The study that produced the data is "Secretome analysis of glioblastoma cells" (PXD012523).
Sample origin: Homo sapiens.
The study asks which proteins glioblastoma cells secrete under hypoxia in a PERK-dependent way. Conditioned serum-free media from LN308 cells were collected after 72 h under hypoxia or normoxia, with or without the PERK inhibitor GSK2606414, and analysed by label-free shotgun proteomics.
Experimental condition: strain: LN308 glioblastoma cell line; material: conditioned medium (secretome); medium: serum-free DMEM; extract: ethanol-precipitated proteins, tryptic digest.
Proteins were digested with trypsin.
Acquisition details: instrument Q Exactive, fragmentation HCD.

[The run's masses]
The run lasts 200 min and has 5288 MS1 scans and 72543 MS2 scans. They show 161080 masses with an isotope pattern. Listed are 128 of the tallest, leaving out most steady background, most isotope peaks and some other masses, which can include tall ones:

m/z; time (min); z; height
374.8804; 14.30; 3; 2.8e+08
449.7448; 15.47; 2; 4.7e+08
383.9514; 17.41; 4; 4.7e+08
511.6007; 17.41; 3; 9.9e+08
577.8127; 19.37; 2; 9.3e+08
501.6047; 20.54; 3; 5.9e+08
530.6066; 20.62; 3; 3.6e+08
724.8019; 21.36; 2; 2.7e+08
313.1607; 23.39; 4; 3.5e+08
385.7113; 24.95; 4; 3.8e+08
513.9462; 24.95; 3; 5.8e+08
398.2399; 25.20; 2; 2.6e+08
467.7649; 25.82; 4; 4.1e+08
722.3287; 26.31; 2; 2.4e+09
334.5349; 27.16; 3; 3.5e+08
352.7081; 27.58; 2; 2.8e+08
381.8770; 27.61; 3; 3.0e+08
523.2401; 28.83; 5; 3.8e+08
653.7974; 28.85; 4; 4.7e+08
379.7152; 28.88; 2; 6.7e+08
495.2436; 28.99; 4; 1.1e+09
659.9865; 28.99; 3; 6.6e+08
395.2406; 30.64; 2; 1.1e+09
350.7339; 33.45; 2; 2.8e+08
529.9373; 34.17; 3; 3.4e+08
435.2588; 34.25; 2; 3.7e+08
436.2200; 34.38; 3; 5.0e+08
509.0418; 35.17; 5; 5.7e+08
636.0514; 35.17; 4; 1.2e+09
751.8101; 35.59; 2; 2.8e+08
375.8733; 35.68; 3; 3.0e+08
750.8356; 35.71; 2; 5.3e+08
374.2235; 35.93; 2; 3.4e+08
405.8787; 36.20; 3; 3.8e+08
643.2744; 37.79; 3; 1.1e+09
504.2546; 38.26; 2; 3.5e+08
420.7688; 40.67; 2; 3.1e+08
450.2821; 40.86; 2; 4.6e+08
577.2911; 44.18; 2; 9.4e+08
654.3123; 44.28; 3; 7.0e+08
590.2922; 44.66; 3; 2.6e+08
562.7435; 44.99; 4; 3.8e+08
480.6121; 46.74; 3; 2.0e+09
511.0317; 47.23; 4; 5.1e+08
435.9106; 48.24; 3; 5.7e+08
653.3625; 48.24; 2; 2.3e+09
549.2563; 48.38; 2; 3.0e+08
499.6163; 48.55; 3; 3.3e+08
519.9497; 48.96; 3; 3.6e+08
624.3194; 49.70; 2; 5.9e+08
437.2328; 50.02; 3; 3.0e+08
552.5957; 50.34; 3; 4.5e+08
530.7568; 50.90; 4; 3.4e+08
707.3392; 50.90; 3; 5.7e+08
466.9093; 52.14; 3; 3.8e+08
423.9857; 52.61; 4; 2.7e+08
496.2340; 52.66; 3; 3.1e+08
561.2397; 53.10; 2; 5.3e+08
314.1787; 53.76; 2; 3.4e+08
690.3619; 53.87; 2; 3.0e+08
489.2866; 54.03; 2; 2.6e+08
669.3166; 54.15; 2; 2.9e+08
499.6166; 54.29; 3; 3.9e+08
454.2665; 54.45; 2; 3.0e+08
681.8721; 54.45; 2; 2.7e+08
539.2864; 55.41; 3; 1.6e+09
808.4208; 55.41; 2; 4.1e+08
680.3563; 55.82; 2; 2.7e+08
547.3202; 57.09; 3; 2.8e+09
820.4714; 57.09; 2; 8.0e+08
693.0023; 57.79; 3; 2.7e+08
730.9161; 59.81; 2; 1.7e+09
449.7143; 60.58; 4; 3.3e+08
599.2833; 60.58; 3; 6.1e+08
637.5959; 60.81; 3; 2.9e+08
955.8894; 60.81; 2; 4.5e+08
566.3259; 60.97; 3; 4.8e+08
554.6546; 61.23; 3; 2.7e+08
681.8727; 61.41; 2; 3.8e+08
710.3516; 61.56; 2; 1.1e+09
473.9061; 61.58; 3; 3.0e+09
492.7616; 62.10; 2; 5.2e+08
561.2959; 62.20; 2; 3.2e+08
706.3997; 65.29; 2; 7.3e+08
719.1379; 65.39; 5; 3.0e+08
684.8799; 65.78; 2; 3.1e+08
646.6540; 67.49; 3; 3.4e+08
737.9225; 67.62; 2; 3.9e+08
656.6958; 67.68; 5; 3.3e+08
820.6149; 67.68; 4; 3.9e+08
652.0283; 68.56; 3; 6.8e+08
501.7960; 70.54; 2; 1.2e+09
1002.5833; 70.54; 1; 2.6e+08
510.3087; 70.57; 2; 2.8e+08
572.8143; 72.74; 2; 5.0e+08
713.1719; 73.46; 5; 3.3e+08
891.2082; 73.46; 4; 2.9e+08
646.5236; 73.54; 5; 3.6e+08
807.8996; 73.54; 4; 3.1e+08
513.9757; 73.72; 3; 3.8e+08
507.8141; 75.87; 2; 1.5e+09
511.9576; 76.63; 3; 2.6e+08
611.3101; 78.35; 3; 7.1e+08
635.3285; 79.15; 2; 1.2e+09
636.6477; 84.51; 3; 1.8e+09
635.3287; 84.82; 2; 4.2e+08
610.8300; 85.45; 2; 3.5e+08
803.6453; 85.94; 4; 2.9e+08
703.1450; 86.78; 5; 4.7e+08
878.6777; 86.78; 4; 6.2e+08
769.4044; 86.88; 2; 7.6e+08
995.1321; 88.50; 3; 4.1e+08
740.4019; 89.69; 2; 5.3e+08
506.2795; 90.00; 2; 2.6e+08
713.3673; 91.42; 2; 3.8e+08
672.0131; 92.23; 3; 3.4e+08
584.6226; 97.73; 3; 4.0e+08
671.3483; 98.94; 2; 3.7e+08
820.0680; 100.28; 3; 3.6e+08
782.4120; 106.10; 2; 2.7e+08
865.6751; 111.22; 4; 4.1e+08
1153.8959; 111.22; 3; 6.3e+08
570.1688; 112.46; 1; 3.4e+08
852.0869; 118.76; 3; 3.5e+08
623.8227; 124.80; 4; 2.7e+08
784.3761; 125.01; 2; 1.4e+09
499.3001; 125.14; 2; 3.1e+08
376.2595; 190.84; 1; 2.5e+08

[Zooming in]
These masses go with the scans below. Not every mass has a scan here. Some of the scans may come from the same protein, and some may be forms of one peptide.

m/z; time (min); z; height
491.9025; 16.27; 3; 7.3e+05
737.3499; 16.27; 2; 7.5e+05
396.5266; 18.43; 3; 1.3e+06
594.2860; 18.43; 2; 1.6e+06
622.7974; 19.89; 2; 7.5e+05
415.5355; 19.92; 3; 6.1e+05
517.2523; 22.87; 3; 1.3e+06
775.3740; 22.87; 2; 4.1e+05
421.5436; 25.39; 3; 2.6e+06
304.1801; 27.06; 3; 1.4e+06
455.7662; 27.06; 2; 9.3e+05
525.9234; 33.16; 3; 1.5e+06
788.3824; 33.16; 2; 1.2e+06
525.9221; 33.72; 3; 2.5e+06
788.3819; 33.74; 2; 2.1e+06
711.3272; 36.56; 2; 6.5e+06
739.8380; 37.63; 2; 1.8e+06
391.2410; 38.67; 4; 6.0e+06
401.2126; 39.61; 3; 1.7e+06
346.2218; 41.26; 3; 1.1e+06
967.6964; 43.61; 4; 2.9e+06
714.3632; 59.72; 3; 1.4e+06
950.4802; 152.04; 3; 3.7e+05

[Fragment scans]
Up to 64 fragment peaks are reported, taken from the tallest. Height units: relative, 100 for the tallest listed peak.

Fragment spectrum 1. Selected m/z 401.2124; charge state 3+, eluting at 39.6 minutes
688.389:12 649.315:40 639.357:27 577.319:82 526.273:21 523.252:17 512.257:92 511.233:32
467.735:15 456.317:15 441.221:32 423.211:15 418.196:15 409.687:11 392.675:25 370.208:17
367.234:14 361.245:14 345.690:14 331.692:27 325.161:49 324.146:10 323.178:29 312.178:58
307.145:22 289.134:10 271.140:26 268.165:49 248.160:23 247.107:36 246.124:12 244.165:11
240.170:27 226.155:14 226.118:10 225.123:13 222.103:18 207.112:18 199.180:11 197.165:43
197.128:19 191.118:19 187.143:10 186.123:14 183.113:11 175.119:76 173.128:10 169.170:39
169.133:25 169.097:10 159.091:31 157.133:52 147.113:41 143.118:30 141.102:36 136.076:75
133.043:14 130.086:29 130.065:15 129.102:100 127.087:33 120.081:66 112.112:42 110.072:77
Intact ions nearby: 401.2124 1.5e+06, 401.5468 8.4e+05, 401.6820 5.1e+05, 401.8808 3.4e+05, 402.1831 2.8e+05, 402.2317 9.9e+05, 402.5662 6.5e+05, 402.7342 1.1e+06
Match: [Delta:H(2)C(2)]-IQVWHAEHR (very likely, 90%)
Assigned peaks:
688.389:12 [?] 649.315:40 [y5] 639.357:27 [?] 577.319:82 [?] 526.273:21 [?] 523.252:17 [y8-NH3++] 512.257:92 [y4] 511.233:32 [?]
467.735:15 [y7++] 456.317:15 [?] 441.221:32 [y3] 423.211:15 [y3-H2O] 418.196:15 [?] 409.687:11 [y6-NH3++] 392.675:25 [?] 370.208:17 [?]
367.234:14 [b3] 361.245:14 [?] 345.690:14 [b5++] 331.692:27 [?] 325.161:49 [y5++] 324.146:10 [?] 323.178:29 [?] 312.178:58 [y2]
307.145:22 [?] 289.134:10 [?] 271.140:26 [?] 268.165:49 [b2] 248.160:23 [?] 247.107:36 [?] 246.124:12 [?] 244.165:11 [?]
240.170:27 [a2] 226.155:14 [?] 226.118:10 [?] 225.123:13 [?] 222.103:18 [?] 207.112:18 [?] 199.180:11 [?] 197.165:43 [?]
197.128:19 [?] 191.118:19 [?] 187.143:10 [?] 186.123:14 [?] 183.113:11 [?] 175.119:76 [y1] 173.128:10 [?] 169.170:39 [?]
169.133:25 [?] 169.097:10 [?] 159.091:31 [immonium W] 157.133:52 [?] 147.113:41 [?] 143.118:30 [?] 141.102:36 [?] 136.076:75 [?]
133.043:14 [?] 130.086:29 [?] 130.065:15 [?] 129.102:100 [?] 127.087:33 [?] 120.081:66 [?] 112.112:42 [a1] 110.072:77 [immonium H]

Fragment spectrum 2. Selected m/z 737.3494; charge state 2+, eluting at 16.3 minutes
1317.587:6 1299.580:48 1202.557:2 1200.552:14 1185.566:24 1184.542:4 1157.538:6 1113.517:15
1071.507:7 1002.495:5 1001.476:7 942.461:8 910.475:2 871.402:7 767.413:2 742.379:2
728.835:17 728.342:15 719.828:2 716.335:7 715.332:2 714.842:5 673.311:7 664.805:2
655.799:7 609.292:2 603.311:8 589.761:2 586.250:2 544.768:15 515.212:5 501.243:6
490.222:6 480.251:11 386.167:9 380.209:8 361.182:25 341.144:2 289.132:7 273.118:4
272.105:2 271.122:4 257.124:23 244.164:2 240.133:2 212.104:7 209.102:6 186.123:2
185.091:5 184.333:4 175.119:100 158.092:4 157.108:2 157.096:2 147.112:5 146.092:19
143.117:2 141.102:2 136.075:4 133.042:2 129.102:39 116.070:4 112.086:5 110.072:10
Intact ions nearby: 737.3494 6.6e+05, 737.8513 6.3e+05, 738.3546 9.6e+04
Match: [Carbamidomethyl]-AQEEAERLEADR (very likely, 90%)
Assigned peaks:
1317.587:6 [?] 1299.580:48 [b11] 1202.557:2 [?] 1200.552:14 [y10-NH3] 1185.566:24 [?] 1184.542:4 [b10] 1157.538:6 [?] 1113.517:15 [b9]
1071.507:7 [y9-NH3] 1002.495:5 [?] 1001.476:7 [?] 942.461:8 [y8-NH3] 910.475:2 [?] 871.402:7 [b7] 767.413:2 [?] 742.379:2 [y6-NH3]
728.835:17 [precursor-NH3++] 728.342:15 [precursor-H2O++] 719.828:2 [?] 716.335:7 [?] 715.332:2 [?] 714.842:5 [?] 673.311:7 [y11++] 664.805:2 [y11-NH3++]
655.799:7 [?] 609.292:2 [y10++] 603.311:8 [y5] 589.761:2 [?] 586.250:2 [b5] 544.768:15 [y9++] 515.212:5 [b4] 501.243:6 [?]
490.222:6 [y4] 480.251:11 [y8++] 386.167:9 [b3] 380.209:8 [y6++] 361.182:25 [y3] 341.144:2 [?] 289.132:7 [?] 273.118:4 [y2-NH3]
272.105:2 [?] 271.122:4 [?] 257.124:23 [b2] 244.164:2 [?] 240.133:2 [?] 212.104:7 [?] 209.102:6 [?] 186.123:2 [?]
185.091:5 [?] 184.333:4 [?] 175.119:100 [y1] 158.092:4 [y1-NH3] 157.108:2 [y1-H2O] 157.096:2 [?] 147.112:5 [?] 146.092:19 [?]
143.117:2 [?] 141.102:2 [?] 136.075:4 [?] 133.042:2 [?] 129.102:39 [?] 116.070:4 [?] 112.086:5 [immonium R-NH3] 110.072:10 [?]

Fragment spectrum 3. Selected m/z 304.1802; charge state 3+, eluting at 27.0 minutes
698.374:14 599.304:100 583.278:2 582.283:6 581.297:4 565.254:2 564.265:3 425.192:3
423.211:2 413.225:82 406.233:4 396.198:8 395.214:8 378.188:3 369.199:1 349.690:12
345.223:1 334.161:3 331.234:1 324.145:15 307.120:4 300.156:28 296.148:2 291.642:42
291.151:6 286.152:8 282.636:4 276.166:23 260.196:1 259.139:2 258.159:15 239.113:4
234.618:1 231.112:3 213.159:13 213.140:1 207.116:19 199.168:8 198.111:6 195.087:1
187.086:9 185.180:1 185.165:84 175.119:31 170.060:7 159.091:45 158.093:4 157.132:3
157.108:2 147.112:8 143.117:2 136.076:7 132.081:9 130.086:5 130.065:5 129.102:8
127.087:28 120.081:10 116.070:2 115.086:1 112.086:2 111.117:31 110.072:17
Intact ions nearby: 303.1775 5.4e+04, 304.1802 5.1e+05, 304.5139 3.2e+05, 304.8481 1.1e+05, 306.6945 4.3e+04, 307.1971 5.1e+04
Match: VLVWHTR (near certain, 99%)
Assigned peaks:
698.374:14 [y5] 599.304:100 [y4] 583.278:2 [?] 582.283:6 [y4-NH3] 581.297:4 [y4-H2O] 565.254:2 [?] 564.265:3 [?] 425.192:3 [internal WHT]
423.211:2 [internal VWH] 413.225:82 [y3] 406.233:4 [y6++] 396.198:8 [y3-NH3] 395.214:8 [y3-H2O] 378.188:3 [?] 369.199:1 [?] 349.690:12 [y5++]
345.223:1 [?] 334.161:3 [?] 331.234:1 [?] 324.145:15 [internal WH] 307.120:4 [?] 300.156:28 [y4++] 296.148:2 [internal WH-CO] 291.642:42 [y4-NH3++]
291.151:6 [y4-H2O++] 286.152:8 [internal VW] 282.636:4 [?] 276.166:23 [y2] 260.196:1 [?] 259.139:2 [y2-NH3] 258.159:15 [internal VW-CO] 239.113:4 [internal HT]
234.618:1 [?] 231.112:3 [?] 213.159:13 [b2] 213.140:1 [?] 207.116:19 [y3++] 199.168:8 [?] 198.111:6 [y3-H2O++] 195.087:1 [?]
187.086:9 [?] 185.180:1 [?] 185.165:84 [a2] 175.119:31 [y1] 170.060:7 [?] 159.091:45 [immonium W] 158.093:4 [y1-NH3] 157.132:3 [?]
157.108:2 [y1-H2O] 147.112:8 [?] 143.117:2 [?] 136.076:7 [?] 132.081:9 [?] 130.086:5 [?] 130.065:5 [?] 129.102:8 [?]
127.087:28 [?] 120.081:10 [?] 116.070:2 [?] 115.086:1 [?] 112.086:2 [immonium R-NH3] 111.117:31 [?] 110.072:17 [immonium H]

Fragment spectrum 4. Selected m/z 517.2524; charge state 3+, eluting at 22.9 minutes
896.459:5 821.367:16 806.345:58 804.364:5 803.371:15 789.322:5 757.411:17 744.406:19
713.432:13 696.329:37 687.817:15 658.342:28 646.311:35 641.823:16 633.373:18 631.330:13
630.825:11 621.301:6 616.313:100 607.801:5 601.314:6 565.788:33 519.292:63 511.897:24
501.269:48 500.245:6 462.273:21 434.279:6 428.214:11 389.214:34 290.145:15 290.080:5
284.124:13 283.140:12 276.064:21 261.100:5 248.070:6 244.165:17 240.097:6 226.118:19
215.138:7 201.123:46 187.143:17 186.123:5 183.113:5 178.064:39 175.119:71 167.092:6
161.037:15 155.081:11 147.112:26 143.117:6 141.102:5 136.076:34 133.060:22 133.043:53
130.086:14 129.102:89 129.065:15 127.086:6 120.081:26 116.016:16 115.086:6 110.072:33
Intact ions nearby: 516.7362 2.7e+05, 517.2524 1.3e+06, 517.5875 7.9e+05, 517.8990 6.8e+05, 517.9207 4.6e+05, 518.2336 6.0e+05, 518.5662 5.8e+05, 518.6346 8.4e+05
Match: KGYLGPQC[Carbamidomethyl]EQVDR (near certain, 99%)
Assigned peaks:
896.459:5 [?] 821.367:16 [?] 806.345:58 [y6] 804.364:5 [?] 803.371:15 [?] 789.322:5 [y6-NH3] 757.411:17 [?] 744.406:19 [b7]
713.432:13 [?] 696.329:37 [?] 687.817:15 [?] 658.342:28 [?] 646.311:35 [y5] 641.823:16 [?] 633.373:18 [?] 631.330:13 [?]
630.825:11 [?] 621.301:6 [?] 616.313:100 [?] 607.801:5 [?] 601.314:6 [?] 565.788:33 [?] 519.292:63 [b5] 511.897:24 [?]
501.269:48 [?] 500.245:6 [y4-NH3] 462.273:21 [b4] 434.279:6 [a4] 428.214:11 [?] 389.214:34 [y3] 290.145:15 [y2] 290.080:5 [?]
284.124:13 [?] 283.140:12 [internal GPQ] 276.064:21 [?] 261.100:5 [?] 248.070:6 [?] 244.165:17 [?] 240.097:6 [?] 226.118:19 [?]
215.138:7 [?] 201.123:46 [?] 187.143:17 [?] 186.123:5 [b2] 183.113:5 [?] 178.064:39 [?] 175.119:71 [y1] 167.092:6 [?]
161.037:15 [?] 155.081:11 [?] 147.112:26 [?] 143.117:6 [?] 141.102:5 [?] 136.076:34 [immonium Y] 133.060:22 [?] 133.043:53 [immonium C(cam)]
130.086:14 [?] 129.102:89 [?] 129.065:15 [?] 127.086:6 [?] 120.081:26 [?] 116.016:16 [?] 115.086:6 [?] 110.072:33 [?]

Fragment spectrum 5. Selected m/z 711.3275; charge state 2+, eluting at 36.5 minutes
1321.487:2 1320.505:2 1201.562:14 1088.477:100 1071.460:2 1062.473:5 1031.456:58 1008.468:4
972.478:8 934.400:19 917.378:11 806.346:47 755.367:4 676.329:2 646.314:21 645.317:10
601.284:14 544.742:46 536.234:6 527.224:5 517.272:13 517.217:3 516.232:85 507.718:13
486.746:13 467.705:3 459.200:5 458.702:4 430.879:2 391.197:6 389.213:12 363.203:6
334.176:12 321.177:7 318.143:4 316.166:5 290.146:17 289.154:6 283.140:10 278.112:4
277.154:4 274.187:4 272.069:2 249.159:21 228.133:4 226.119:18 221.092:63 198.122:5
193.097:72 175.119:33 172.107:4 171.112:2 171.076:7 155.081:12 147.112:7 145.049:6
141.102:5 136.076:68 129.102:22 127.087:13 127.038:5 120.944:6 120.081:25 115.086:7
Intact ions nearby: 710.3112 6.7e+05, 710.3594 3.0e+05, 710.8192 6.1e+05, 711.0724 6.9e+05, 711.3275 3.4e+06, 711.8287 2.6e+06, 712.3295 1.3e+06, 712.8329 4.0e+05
Relative to scan 4, the neutral mass is about 128.09 Da lighter. Shared peaks include that scan's y1, y2, y3, y5 and y6. Shifted by that mass: that scan's b4 to 334.176 (b3 here), b5 to 391.197 (b4 here).
Match: GYLGPQC[Carbamidomethyl]EQVDR (near certain, 99%)
Assigned peaks:
1321.487:2 [?] 1320.505:2 [?] 1201.562:14 [y10] 1088.477:100 [y9] 1071.460:2 [y9-NH3] 1062.473:5 [?] 1031.456:58 [y8] 1008.468:4 [?]
972.478:8 [?] 934.400:19 [y7] 917.378:11 [y7-NH3] 806.346:47 [y6] 755.367:4 [?] 676.329:2 [?] 646.314:21 [y5] 645.317:10 [?]
601.284:14 [y10++] 544.742:46 [y9++] 536.234:6 [y9-NH3++] 527.224:5 [?] 517.272:13 [y4] 517.217:3 [?] 516.232:85 [y8++] 507.718:13 [y8-NH3++]
486.746:13 [?] 467.705:3 [y7++] 459.200:5 [y7-H2O++ 13C] 458.702:4 [y7-H2O++] 430.879:2 [?] 391.197:6 [b4] 389.213:12 [y3] 363.203:6 [a4]
334.176:12 [b3] 321.177:7 [?] 318.143:4 [?] 316.166:5 [b3-H2O] 290.146:17 [y2] 289.154:6 [?] 283.140:10 [internal GPQ] 278.112:4 [?]
277.154:4 [internal YL] 274.187:4 [?] 272.069:2 [?] 249.159:21 [internal YL-CO] 228.133:4 [internal QV] 226.119:18 [internal PQ] 221.092:63 [b2] 198.122:5 [internal PQ-CO]
193.097:72 [a2] 175.119:33 [y1] 172.107:4 [?] 171.112:2 [internal LG] 171.076:7 [?] 155.081:12 [internal GP] 147.112:7 [?] 145.049:6 [?]
141.102:5 [?] 136.076:68 [immonium Y] 129.102:22 [?] 127.087:13 [internal GP-CO] 127.038:5 [?] 120.944:6 [?] 120.081:25 [?] 115.086:7 [?]

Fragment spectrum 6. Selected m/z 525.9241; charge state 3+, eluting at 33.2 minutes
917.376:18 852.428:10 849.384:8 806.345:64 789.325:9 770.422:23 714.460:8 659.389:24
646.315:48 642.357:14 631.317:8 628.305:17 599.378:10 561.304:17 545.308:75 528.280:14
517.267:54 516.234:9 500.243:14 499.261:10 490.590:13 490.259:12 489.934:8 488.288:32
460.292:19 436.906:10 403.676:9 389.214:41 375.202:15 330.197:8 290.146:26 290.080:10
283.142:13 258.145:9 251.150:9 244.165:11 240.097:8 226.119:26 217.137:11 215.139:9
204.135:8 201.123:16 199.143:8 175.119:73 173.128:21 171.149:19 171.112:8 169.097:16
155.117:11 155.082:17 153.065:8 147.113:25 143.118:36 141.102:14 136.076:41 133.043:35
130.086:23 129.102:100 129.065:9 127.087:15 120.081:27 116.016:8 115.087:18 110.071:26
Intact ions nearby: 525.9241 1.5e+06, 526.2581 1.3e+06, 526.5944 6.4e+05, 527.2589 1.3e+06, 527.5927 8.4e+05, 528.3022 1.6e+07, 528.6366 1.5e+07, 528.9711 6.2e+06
Against scan 4, this peptide measures about 26.02 Da heavier. Shared peaks include scan 4's y1, y2, y3, y5 and y6. Moved by the same mass: that scan's b4 to 488.288, b5 to 545.308, b7 to 770.422.
Match: [Delta:H(2)C(2)]-KGYLGPQC[Carbamidomethyl]EQVDR (toss-up, 60%); else something unlisted (toss-up, 40%)
Assigned peaks:
917.376:18 [y7-NH3] 852.428:10 [?] 849.384:8 [?] 806.345:64 [y6] 789.325:9 [y6-NH3] 770.422:23 [b7] 714.460:8 [?] 659.389:24 [?]
646.315:48 [y5] 642.357:14 [b6] 631.317:8 [?] 628.305:17 [y5-H2O] 599.378:10 [?] 561.304:17 [?] 545.308:75 [b5] 528.280:14 [b5-NH3]
517.267:54 [?] 516.234:9 [y8++] 500.243:14 [y4-NH3] 499.261:10 [y4-H2O] 490.590:13 [?] 490.259:12 [?] 489.934:8 [?] 488.288:32 [b4]
460.292:19 [a4] 436.906:10 [?] 403.676:9 [y6++] 389.214:41 [y3] 375.202:15 [b3] 330.197:8 [?] 290.146:26 [y2] 290.080:10 [internal C[Carbamidomethyl]E]
283.142:13 [internal GPQ] 258.145:9 [?] 251.150:9 [?] 244.165:11 [?] 240.097:8 [?] 226.119:26 [internal PQ] 217.137:11 [?] 215.139:9 [?]
204.135:8 [?] 201.123:16 [?] 199.143:8 [?] 175.119:73 [y1] 173.128:21 [?] 171.149:19 [?] 171.112:8 [internal LG] 169.097:16 [?]
155.117:11 [b1] 155.082:17 [internal GP] 153.065:8 [?] 147.113:25 [?] 143.118:36 [internal LG-CO] 141.102:14 [?] 136.076:41 [immonium Y] 133.043:35 [immonium C(cam)]
130.086:23 [?] 129.102:100 [?] 129.065:9 [?] 127.087:15 [internal GP-CO] 120.081:27 [?] 116.016:8 [?] 115.087:18 [?] 110.071:26 [?]

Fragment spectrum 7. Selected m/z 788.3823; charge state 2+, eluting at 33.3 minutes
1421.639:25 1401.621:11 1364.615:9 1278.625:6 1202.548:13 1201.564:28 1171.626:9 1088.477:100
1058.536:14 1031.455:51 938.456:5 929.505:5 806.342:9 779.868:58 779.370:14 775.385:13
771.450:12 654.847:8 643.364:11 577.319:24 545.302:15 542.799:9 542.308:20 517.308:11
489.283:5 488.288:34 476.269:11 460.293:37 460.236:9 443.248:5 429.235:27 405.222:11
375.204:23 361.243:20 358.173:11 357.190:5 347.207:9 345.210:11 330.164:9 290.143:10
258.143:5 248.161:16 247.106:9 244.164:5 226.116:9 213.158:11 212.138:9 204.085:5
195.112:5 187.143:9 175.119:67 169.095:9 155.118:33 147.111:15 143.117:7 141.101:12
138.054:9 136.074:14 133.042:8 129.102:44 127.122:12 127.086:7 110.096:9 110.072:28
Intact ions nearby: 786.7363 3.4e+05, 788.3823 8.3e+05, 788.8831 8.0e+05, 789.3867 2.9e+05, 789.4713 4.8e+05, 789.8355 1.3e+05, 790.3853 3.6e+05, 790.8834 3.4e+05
Against scan 4, this peptide measures about 26.01 Da heavier. Shared peaks include scan 4's y1, y2 and y6. Moved by the same mass: that scan's b2 to 212.138, b4 to 488.288, b5 to 545.302.
Match: [Delta:H(2)C(2)]-KGYLGPQC[Carbamidomethyl]EQVDR (very likely, 85%); else something unlisted (long shot, 15%)
Assigned peaks:
1421.639:25 [y12] 1401.621:11 [b12] 1364.615:9 [y11] 1278.625:6 [?] 1202.548:13 [?] 1201.564:28 [y10] 1171.626:9 [?] 1088.477:100 [y9]
1058.536:14 [?] 1031.455:51 [y8] 938.456:5 [?] 929.505:5 [?] 806.342:9 [y6] 779.868:58 [precursor-NH3++] 779.370:14 [precursor-H2O++] 775.385:13 [?]
771.450:12 [?] 654.847:8 [?] 643.364:11 [?] 577.319:24 [?] 545.302:15 [b5] 542.799:9 [?] 542.308:20 [?] 517.308:11 [a5]
489.283:5 [?] 488.288:34 [b4] 476.269:11 [?] 460.293:37 [a4] 460.236:9 [?] 443.248:5 [?] 429.235:27 [?] 405.222:11 [?]
375.204:23 [b3] 361.243:20 [?] 358.173:11 [b3-NH3] 357.190:5 [b3-H2O] 347.207:9 [a3] 345.210:11 [?] 330.164:9 [?] 290.143:10 [y2]
258.143:5 [?] 248.161:16 [?] 247.106:9 [?] 244.164:5 [?] 226.116:9 [internal PQ] 213.158:11 [?] 212.138:9 [b2] 204.085:5 [?]
195.112:5 [b2-NH3] 187.143:9 [?] 175.119:67 [y1] 169.095:9 [?] 155.118:33 [b1] 147.111:15 [?] 143.117:7 [?] 141.101:12 [?]
138.054:9 [?] 136.074:14 [immonium Y] 133.042:8 [immonium C(cam)] 129.102:44 [?] 127.122:12 [a1] 127.086:7 [?] 110.096:9 [?] 110.072:28 [?]

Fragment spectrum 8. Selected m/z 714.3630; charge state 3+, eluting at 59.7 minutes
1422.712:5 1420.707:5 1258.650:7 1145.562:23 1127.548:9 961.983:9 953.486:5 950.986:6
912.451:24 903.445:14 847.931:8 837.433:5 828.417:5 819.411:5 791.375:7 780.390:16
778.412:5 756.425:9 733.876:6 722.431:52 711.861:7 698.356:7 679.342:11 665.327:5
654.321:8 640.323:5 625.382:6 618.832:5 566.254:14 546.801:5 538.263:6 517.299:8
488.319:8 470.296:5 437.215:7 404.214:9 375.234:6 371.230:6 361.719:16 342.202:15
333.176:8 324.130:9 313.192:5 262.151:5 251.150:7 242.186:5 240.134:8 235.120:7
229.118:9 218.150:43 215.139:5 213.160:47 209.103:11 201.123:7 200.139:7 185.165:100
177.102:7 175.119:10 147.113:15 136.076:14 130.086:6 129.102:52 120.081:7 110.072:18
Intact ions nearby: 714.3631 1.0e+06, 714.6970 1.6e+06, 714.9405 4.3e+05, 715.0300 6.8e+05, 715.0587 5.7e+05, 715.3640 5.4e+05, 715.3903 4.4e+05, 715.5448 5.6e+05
Match: unknown

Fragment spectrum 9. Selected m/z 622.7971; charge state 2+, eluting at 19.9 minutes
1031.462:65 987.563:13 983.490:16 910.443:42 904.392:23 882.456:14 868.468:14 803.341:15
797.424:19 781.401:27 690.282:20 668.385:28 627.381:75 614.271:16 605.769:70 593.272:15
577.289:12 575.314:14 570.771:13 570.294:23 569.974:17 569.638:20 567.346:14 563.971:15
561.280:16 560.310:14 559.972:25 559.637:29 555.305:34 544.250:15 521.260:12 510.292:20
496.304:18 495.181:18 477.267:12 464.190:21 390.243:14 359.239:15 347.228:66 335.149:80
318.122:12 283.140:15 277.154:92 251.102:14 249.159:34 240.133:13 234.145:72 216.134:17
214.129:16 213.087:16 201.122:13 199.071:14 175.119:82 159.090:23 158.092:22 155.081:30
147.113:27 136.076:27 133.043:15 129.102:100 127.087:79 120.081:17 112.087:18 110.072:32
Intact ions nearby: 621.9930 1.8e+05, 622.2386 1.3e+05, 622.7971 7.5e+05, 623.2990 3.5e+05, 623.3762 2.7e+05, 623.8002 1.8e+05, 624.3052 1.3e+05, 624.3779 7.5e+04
Match: [Carbamidomethyl]-RPLMPEEC[Carbamidomethyl]R (very likely, 85%); else something unlisted (long shot, 15%)
Assigned peaks:
1031.462:65 [y8] 987.563:13 [?] 983.490:16 [?] 910.443:42 [b7] 904.392:23 [?] 882.456:14 [?] 868.468:14 [?] 803.341:15 [?]
797.424:19 [?] 781.401:27 [b6] 690.282:20 [y5] 668.385:28 [?] 627.381:75 [?] 614.271:16 [?] 605.769:70 [?] 593.272:15 [?]
577.289:12 [?] 575.314:14 [?] 570.771:13 [?] 570.294:23 [?] 569.974:17 [?] 569.638:20 [?] 567.346:14 [?] 563.971:15 [?]
561.280:16 [?] 560.310:14 [?] 559.972:25 [?] 559.637:29 [?] 555.305:34 [b4] 544.250:15 [?] 521.260:12 [?] 510.292:20 [?]
496.304:18 [?] 495.181:18 [?] 477.267:12 [?] 464.190:21 [y3] 390.243:14 [?] 359.239:15 [?] 347.228:66 [?] 335.149:80 [y2]
318.122:12 [y2-NH3] 283.140:15 [?] 277.154:92 [?] 251.102:14 [?] 249.159:34 [?] 240.133:13 [?] 234.145:72 [?] 216.134:17 [?]
214.129:16 [b1] 213.087:16 [?] 201.122:13 [?] 199.071:14 [?] 175.119:82 [y1] 159.090:23 [?] 158.092:22 [y1-NH3] 155.081:30 [?]
147.113:27 [?] 136.076:27 [?] 133.043:15 [immonium C(cam)] 129.102:100 [?] 127.087:79 [?] 120.081:17 [?] 112.087:18 [immonium R-NH3] 110.072:32 [?]

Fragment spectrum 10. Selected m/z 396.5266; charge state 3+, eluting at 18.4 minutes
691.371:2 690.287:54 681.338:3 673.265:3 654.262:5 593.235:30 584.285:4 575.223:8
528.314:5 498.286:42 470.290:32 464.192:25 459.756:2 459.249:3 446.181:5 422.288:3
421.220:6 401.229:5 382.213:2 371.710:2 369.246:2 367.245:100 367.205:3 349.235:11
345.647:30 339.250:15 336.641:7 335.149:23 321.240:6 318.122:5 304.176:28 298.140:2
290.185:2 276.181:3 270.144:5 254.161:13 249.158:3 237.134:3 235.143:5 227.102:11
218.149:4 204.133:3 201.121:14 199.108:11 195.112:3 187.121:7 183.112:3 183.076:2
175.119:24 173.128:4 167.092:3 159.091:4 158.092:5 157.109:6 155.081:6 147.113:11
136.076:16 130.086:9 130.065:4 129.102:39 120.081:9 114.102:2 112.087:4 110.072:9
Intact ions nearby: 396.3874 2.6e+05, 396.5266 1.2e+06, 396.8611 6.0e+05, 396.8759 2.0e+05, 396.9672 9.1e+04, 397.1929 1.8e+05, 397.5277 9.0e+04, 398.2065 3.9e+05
Against scan 9, this peptide measures about 57.02 Da lighter. Shared peaks include scan 9's y1, y2, y3 and y5. Shifted by that mass: that scan's b4 to 498.286.
Match: RPLMPEEC[Carbamidomethyl]R (near certain, 99%)
Assigned peaks:
691.371:2 [?] 690.287:54 [y5] 681.338:3 [?] 673.265:3 [y5-NH3] 654.262:5 [?] 593.235:30 [y4] 584.285:4 [?] 575.223:8 [y4-H2O]
528.314:5 [?] 498.286:42 [b4] 470.290:32 [a4] 464.192:25 [y3] 459.756:2 [?] 459.249:3 [?] 446.181:5 [y3-H2O] 422.288:3 [?]
421.220:6 [?] 401.229:5 [?] 382.213:2 [?] 371.710:2 [?] 369.246:2 [?] 367.245:100 [b3] 367.205:3 [?] 349.235:11 [b3-H2O]
345.647:30 [y5++] 339.250:15 [a3] 336.641:7 [y5-H2O++] 335.149:23 [y2] 321.240:6 [?] 318.122:5 [y2-NH3] 304.176:28 [?] 298.140:2 [?]
290.185:2 [?] 276.181:3 [?] 270.144:5 [?] 254.161:13 [b2] 249.158:3 [?] 237.134:3 [b2-NH3] 235.143:5 [?] 227.102:11 [internal PE]
218.149:4 [?] 204.133:3 [?] 201.121:14 [?] 199.108:11 [internal PE-CO] 195.112:3 [?] 187.121:7 [?] 183.112:3 [?] 183.076:2 [?]
175.119:24 [y1] 173.128:4 [?] 167.092:3 [?] 159.091:4 [?] 158.092:5 [y1-NH3] 157.109:6 [y1-H2O] 155.081:6 [?] 147.113:11 [?]
136.076:16 [?] 130.086:9 [?] 130.065:4 [?] 129.102:39 [?] 120.081:9 [?] 114.102:2 [?] 112.087:4 [immonium R-NH3] 110.072:9 [?]

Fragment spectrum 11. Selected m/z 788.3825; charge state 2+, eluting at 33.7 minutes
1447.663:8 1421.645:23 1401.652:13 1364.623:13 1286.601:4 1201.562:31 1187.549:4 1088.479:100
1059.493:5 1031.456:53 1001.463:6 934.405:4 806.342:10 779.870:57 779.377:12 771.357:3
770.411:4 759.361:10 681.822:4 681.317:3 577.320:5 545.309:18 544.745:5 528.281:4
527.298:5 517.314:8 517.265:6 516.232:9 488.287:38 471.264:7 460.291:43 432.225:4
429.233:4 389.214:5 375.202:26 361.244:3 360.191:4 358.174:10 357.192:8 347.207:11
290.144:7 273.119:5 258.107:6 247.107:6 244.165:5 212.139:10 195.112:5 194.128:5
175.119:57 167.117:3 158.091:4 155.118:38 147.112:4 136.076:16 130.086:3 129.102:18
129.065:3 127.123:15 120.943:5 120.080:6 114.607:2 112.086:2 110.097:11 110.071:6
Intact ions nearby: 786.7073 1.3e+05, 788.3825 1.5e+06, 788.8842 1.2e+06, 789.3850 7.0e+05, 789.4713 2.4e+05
Same precursor as scan 7 and at about the same time. Shared peaks include that scan's y1, y2, y6, y8, y9, y10, y11 and y12.
Match: [Delta:H(2)C(2)]-KGYLGPQC[Carbamidomethyl]EQVDR (very likely, 90%)
Assigned peaks:
1447.663:8 [?] 1421.645:23 [y12] 1401.652:13 [b12] 1364.623:13 [y11] 1286.601:4 [?] 1201.562:31 [y10] 1187.549:4 [b10] 1088.479:100 [y9]
1059.493:5 [b9] 1031.456:53 [y8] 1001.463:6 [?] 934.405:4 [y7] 806.342:10 [y6] 779.870:57 [precursor-NH3++] 779.377:12 [precursor-H2O++] 771.357:3 [?]
770.411:4 [b7] 759.361:10 [?] 681.822:4 [?] 681.317:3 [?] 577.320:5 [?] 545.309:18 [b5] 544.745:5 [y9++] 528.281:4 [b5-NH3]
527.298:5 [b5-H2O] 517.314:8 [a5] 517.265:6 [?] 516.232:9 [y8++] 488.287:38 [b4] 471.264:7 [b4-NH3] 460.291:43 [a4] 432.225:4 [?]
429.233:4 [?] 389.214:5 [y3] 375.202:26 [b3] 361.244:3 [?] 360.191:4 [?] 358.174:10 [b3-NH3] 357.192:8 [b3-H2O] 347.207:11 [a3]
290.144:7 [y2] 273.119:5 [y2-NH3] 258.107:6 [internal EQ] 247.107:6 [?] 244.165:5 [?] 212.139:10 [b2] 195.112:5 [b2-NH3] 194.128:5 [b2-H2O]
175.119:57 [y1] 167.117:3 [?] 158.091:4 [y1-NH3] 155.118:38 [b1] 147.112:4 [?] 136.076:16 [immonium Y] 130.086:3 [?] 129.102:18 [?]
129.065:3 [?] 127.123:15 [a1] 120.943:5 [?] 120.080:6 [?] 114.607:2 [?] 112.086:2 [immonium R-NH3] 110.097:11 [?] 110.071:6 [?]

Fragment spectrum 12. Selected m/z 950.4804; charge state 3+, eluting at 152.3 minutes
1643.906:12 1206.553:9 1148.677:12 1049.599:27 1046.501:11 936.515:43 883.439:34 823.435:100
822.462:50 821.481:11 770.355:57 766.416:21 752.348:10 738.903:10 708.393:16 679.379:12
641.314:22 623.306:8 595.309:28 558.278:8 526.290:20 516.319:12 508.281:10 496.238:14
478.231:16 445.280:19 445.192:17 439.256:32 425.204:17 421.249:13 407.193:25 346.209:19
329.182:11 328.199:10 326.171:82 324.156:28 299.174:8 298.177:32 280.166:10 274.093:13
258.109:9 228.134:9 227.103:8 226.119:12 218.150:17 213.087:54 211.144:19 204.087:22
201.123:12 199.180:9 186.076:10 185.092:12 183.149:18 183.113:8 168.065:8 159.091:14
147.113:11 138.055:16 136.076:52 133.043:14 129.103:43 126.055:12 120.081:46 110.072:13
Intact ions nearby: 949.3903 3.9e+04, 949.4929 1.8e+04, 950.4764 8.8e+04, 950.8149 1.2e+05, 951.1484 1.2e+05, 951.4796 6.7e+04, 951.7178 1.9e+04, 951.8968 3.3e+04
Match: [Delta:H(2)C(2)]-EGILSDEIYC[Carbamidomethyl]PPETAVLLGSYAVQAK (very likely, 90%)
Assigned peaks:
1643.906:12 [y16] 1206.553:9 [b10] 1148.677:12 [y11] 1049.599:27 [y10] 1046.501:11 [b9] 936.515:43 [y9] 883.439:34 [b8] 823.435:100 [y8]
822.462:50 [y16++] 821.481:11 [?] 770.355:57 [b7] 766.416:21 [y7] 752.348:10 [b7-H2O] 738.903:10 [?] 708.393:16 [?] 679.379:12 [y6]
641.314:22 [b6] 623.306:8 [b6-H2O] 595.309:28 [internal PPETAV] 558.278:8 [?] 526.290:20 [b5] 516.319:12 [y5] 508.281:10 [b5-H2O] 496.238:14 [internal PPETA]
478.231:16 [?] 445.280:19 [y4] 445.192:17 [internal LSDE] 439.256:32 [b4] 425.204:17 [internal PPET] 421.249:13 [b4-H2O] 407.193:25 [?] 346.209:19 [y3]
329.182:11 [y3-NH3] 328.199:10 [y3-H2O] 326.171:82 [b3] 324.156:28 [internal PPE] 299.174:8 [internal AVQ] 298.177:32 [a3] 280.166:10 [?] 274.093:13 [?]
258.109:9 [?] 228.134:9 [internal VQ] 227.103:8 [internal PE] 226.119:12 [?] 218.150:17 [y2] 213.087:54 [b2] 211.144:19 [?] 204.087:22 [?]
201.123:12 [y2-NH3] 199.180:9 [?] 186.076:10 [?] 185.092:12 [a2] 183.149:18 [?] 183.113:8 [?] 168.065:8 [?] 159.091:14 [?]
147.113:11 [y1] 138.055:16 [?] 136.076:52 [immonium Y] 133.043:14 [immonium C(cam)] 129.103:43 [y1-H2O] 126.055:12 [?] 120.081:46 [?] 110.072:13 [?]

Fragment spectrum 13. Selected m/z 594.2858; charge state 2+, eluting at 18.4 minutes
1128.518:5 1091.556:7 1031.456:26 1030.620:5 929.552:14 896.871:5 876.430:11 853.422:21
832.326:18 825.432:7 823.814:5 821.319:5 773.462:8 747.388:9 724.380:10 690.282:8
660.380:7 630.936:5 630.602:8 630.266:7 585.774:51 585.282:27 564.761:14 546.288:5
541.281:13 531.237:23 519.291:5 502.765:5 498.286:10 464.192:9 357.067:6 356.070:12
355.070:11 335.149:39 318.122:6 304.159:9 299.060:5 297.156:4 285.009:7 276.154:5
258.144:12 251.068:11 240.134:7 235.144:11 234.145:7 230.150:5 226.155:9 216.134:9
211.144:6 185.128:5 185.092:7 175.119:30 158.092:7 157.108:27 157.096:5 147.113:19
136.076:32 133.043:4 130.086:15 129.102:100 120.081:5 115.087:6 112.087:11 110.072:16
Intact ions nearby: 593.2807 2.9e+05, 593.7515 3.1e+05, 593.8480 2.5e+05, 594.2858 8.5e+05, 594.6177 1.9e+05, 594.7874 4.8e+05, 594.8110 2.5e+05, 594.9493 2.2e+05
The same neutral mass as scan 10, at another charge and at about the same time. The peaks in common include that scan's b4, y1, y2, y3 and y5.
Match: RPLMPEEC[Carbamidomethyl]R (near certain, 99%)
Assigned peaks:
1128.518:5 [?] 1091.556:7 [?] 1031.456:26 [y8] 1030.620:5 [?] 929.552:14 [?] 896.871:5 [?] 876.430:11 [?] 853.422:21 [b7]
832.326:18 [?] 825.432:7 [a7] 823.814:5 [?] 821.319:5 [y6] 773.462:8 [?] 747.388:9 [?] 724.380:10 [b6] 690.282:8 [y5]
660.380:7 [?] 630.936:5 [?] 630.602:8 [?] 630.266:7 [?] 585.774:51 [precursor-NH3++] 585.282:27 [precursor-H2O++] 564.761:14 [?] 546.288:5 [?]
541.281:13 [?] 531.237:23 [?] 519.291:5 [?] 502.765:5 [?] 498.286:10 [b4] 464.192:9 [y3] 357.067:6 [?] 356.070:12 [?]
355.070:11 [?] 335.149:39 [y2] 318.122:6 [y2-NH3] 304.159:9 [?] 299.060:5 [?] 297.156:4 [?] 285.009:7 [?] 276.154:5 [?]
258.144:12 [?] 251.068:11 [?] 240.134:7 [?] 235.144:11 [?] 234.145:7 [?] 230.150:5 [?] 226.155:9 [?] 216.134:9 [?]
211.144:6 [?] 185.128:5 [?] 185.092:7 [?] 175.119:30 [y1] 158.092:7 [y1-NH3] 157.108:27 [y1-H2O] 157.096:5 [?] 147.113:19 [?]
136.076:32 [?] 133.043:4 [immonium C(cam)] 130.086:15 [?] 129.102:100 [?] 120.081:5 [?] 115.087:6 [?] 112.087:11 [immonium R-NH3] 110.072:16 [?]

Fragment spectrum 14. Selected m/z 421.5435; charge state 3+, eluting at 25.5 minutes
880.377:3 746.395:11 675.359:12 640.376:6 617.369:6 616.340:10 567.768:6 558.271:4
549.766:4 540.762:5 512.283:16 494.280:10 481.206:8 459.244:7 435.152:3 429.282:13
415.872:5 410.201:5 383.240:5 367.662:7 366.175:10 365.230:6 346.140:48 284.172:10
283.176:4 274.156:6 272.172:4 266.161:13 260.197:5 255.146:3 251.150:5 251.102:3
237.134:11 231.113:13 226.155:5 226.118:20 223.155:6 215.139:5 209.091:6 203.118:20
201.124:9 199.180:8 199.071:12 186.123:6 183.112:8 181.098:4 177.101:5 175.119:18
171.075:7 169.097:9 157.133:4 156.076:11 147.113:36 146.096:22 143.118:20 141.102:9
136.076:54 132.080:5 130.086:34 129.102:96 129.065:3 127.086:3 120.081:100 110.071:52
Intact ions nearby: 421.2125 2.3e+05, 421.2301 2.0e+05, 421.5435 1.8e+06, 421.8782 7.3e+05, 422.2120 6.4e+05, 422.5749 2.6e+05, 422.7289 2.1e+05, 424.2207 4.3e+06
Match: [Delta:H(2)C(2)]-FGDYNKEVHK (very likely, 85%); else something unlisted (long shot, 15%)
Assigned peaks:
880.377:3 [b7] 746.395:11 [?] 675.359:12 [?] 640.376:6 [y5] 617.369:6 [?] 616.340:10 [?] 567.768:6 [?] 558.271:4 [?]
549.766:4 [?] 540.762:5 [?] 512.283:16 [y4] 494.280:10 [?] 481.206:8 [?] 459.244:7 [y7++] 435.152:3 [?] 429.282:13 [?]
415.872:5 [precursor-NH3+++] 410.201:5 [?] 383.240:5 [y3] 367.662:7 [b6-NH3++] 366.175:10 [internal EVH] 365.230:6 [y3-H2O] 346.140:48 [b3] 284.172:10 [y2]
283.176:4 [?] 274.156:6 [?] 272.172:4 [?] 266.161:13 [y2-H2O] 260.197:5 [?] 255.146:3 [?] 251.150:5 [?] 251.102:3 [?]
237.134:11 [internal VH] 231.113:13 [b2] 226.155:5 [?] 226.118:20 [?] 223.155:6 [?] 215.139:5 [?] 209.091:6 [?] 203.118:20 [a2]
201.124:9 [?] 199.180:8 [?] 199.071:12 [?] 186.123:6 [?] 183.112:8 [?] 181.098:4 [?] 177.101:5 [?] 175.119:18 [?]
171.075:7 [?] 169.097:9 [?] 157.133:4 [?] 156.076:11 [?] 147.113:36 [y1] 146.096:22 [a1] 143.118:20 [?] 141.102:9 [?]
136.076:54 [immonium Y] 132.080:5 [?] 130.086:34 [y1-NH3] 129.102:96 [y1-H2O] 129.065:3 [?] 127.086:3 [?] 120.081:100 [immonium F] 110.071:52 [immonium H]

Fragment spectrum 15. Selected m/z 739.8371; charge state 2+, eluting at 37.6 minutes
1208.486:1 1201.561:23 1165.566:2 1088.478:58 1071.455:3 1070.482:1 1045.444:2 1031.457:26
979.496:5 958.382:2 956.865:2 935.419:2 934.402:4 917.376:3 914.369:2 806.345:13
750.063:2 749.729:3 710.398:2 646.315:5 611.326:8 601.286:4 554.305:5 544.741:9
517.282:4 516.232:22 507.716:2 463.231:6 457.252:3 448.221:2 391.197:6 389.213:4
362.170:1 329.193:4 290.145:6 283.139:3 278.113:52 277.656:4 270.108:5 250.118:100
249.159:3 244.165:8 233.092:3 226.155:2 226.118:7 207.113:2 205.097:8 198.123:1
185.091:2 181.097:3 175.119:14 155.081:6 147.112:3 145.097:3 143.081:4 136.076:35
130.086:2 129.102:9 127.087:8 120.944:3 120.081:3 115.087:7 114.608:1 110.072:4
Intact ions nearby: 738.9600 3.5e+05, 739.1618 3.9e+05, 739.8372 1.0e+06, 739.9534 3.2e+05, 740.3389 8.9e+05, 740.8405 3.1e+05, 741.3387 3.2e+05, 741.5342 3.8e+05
Relative to scan 5, the neutral mass is about 57.02 Da heavier. Shared peaks include that scan's y6, y7, y8, y8++, y9, y9++, y10 and y10++. Shifted by that mass: that scan's b2 to 278.113, b3 to 391.197, b4 to 448.221.
Match: [Carbamidomethyl]-GYLGPQC[Carbamidomethyl]EQVDR (likely, 65%); else something unlisted (long shot, 35%)
Assigned peaks:
1208.486:1 [?] 1201.561:23 [y10] 1165.566:2 [?] 1088.478:58 [y9] 1071.455:3 [y9-NH3] 1070.482:1 [?] 1045.444:2 [?] 1031.457:26 [y8]
979.496:5 [?] 958.382:2 [?] 956.865:2 [?] 935.419:2 [?] 934.402:4 [y7] 917.376:3 [y7-NH3] 914.369:2 [?] 806.345:13 [y6]
750.063:2 [?] 749.729:3 [?] 710.398:2 [?] 646.315:5 [y5] 611.326:8 [?] 601.286:4 [y10++] 554.305:5 [?] 544.741:9 [y9++]
517.282:4 [?] 516.232:22 [y8++] 507.716:2 [y8-NH3++] 463.231:6 [?] 457.252:3 [?] 448.221:2 [b4] 391.197:6 [b3] 389.213:4 [y3]
362.170:1 [?] 329.193:4 [?] 290.145:6 [y2] 283.139:3 [internal GPQ] 278.113:52 [b2] 277.656:4 [?] 270.108:5 [?] 250.118:100 [a2]
249.159:3 [?] 244.165:8 [?] 233.092:3 [?] 226.155:2 [?] 226.118:7 [internal PQ] 207.113:2 [?] 205.097:8 [?] 198.123:1 [internal PQ-CO]
185.091:2 [?] 181.097:3 [?] 175.119:14 [y1] 155.081:6 [internal GP] 147.112:3 [?] 145.097:3 [?] 143.081:4 [?] 136.076:35 [immonium Y]
130.086:2 [?] 129.102:9 [?] 127.087:8 [internal GP-CO] 120.944:3 [?] 120.081:3 [?] 115.087:7 [?] 114.608:1 [?] 110.072:4 [?]

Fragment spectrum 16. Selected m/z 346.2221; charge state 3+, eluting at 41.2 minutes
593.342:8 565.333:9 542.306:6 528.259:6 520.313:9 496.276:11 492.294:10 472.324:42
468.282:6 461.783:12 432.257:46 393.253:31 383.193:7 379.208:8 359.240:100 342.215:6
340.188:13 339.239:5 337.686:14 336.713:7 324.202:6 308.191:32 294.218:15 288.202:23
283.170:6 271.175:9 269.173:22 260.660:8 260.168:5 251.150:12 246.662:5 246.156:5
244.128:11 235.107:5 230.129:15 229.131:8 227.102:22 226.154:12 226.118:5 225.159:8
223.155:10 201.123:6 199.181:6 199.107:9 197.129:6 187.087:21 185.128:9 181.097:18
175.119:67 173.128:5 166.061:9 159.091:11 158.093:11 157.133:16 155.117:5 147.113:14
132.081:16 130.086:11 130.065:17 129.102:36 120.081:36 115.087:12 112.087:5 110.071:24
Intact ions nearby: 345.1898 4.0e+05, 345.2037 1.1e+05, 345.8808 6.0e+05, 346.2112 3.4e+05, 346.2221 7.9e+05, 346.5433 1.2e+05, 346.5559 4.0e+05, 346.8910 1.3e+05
Match: PKPELLAIR (near certain, 98%)
Assigned peaks:
593.342:8 [?] 565.333:9 [b5] 542.306:6 [?] 528.259:6 [?] 520.313:9 [?] 496.276:11 [?] 492.294:10 [?] 472.324:42 [y4]
468.282:6 [internal KPEL] 461.783:12 [?] 432.257:46 [?] 393.253:31 [?] 383.193:7 [?] 379.208:8 [?] 359.240:100 [y3] 342.215:6 [y3-NH3]
340.188:13 [internal PEL] 339.239:5 [?] 337.686:14 [?] 336.713:7 [?] 324.202:6 [?] 308.191:32 [?] 294.218:15 [?] 288.202:23 [y2]
283.170:6 [b5++] 271.175:9 [y2-NH3] 269.173:22 [?] 260.660:8 [?] 260.168:5 [?] 251.150:12 [?] 246.662:5 [?] 246.156:5 [?]
244.128:11 [?] 235.107:5 [?] 230.129:15 [?] 229.131:8 [?] 227.102:22 [?] 226.154:12 [b2] 226.118:5 [?] 225.159:8 [?]
223.155:10 [?] 201.123:6 [?] 199.181:6 [?] 199.107:9 [?] 197.129:6 [?] 187.087:21 [?] 185.128:9 [?] 181.097:18 [?]
175.119:67 [y1] 173.128:5 [?] 166.061:9 [?] 159.091:11 [?] 158.093:11 [y1-NH3] 157.133:16 [?] 155.117:5 [?] 147.113:14 [?]
132.081:16 [?] 130.086:11 [?] 130.065:17 [?] 129.102:36 [?] 120.081:36 [?] 115.087:12 [?] 112.087:5 [immonium R-NH3] 110.071:24 [?]

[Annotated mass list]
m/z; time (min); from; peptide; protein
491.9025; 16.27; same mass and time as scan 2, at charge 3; [Carbamidomethyl]-AQEEAERLEADR; EZR
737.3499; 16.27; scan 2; [Carbamidomethyl]-AQEEAERLEADR; EZR
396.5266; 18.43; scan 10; RPLMPEEC[Carbamidomethyl]R; HHIP
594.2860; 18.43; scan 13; RPLMPEEC[Carbamidomethyl]R; HHIP
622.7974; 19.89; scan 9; [Carbamidomethyl]-RPLMPEEC[Carbamidomethyl]R; HHIP
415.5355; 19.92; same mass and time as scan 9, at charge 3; [Carbamidomethyl]-RPLMPEEC[Carbamidomethyl]R; HHIP
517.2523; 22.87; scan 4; KGYLGPQC[Carbamidomethyl]EQVDR; HHIP
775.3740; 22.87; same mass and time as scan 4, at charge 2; KGYLGPQC[Carbamidomethyl]EQVDR; HHIP
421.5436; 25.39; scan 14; [Delta:H(2)C(2)]-FGDYNKEVHK; EZR
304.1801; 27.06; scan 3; VLVWHTR; B3GAT3 (or a close relative)
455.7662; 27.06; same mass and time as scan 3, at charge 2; VLVWHTR; B3GAT3 (or a close relative)
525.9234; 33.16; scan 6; [Delta:H(2)C(2)]-KGYLGPQC[Carbamidomethyl]EQVDR (uncertain); HHIP, if the peptide is right
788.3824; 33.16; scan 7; [Delta:H(2)C(2)]-KGYLGPQC[Carbamidomethyl]EQVDR; HHIP
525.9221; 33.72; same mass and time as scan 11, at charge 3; [Delta:H(2)C(2)]-KGYLGPQC[Carbamidomethyl]EQVDR; HHIP
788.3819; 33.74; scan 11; [Delta:H(2)C(2)]-KGYLGPQC[Carbamidomethyl]EQVDR; HHIP
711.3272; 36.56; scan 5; GYLGPQC[Carbamidomethyl]EQVDR; HHIP
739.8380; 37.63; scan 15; [Carbamidomethyl]-GYLGPQC[Carbamidomethyl]EQVDR (uncertain); HHIP, if the peptide is right
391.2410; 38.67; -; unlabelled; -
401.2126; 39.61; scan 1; [Delta:H(2)C(2)]-IQVWHAEHR; EZR
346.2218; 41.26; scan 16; PKPELLAIR; RANBP1
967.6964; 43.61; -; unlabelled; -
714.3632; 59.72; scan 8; unlabelled; -
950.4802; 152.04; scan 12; [Delta:H(2)C(2)]-EGILSDEIYC[Carbamidomethyl]PPETAVLLGSYAVQAK; EZR

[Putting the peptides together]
- Scans 1, 2, 12 and 14: 4 peptides of Ezrin (EZR, P15311). These scans cover residues 108-143, 172-180 and 382-393 of its 586 residues.
- Scans 4, 5, 7, 9, 10, 11 and 13: 3 peptides of Hedgehog-interacting protein (HHIP, Q96QV1). These scans cover residues 587-595 and 659-671 of its 700 residues. Scans 6 and 15 may belong here too.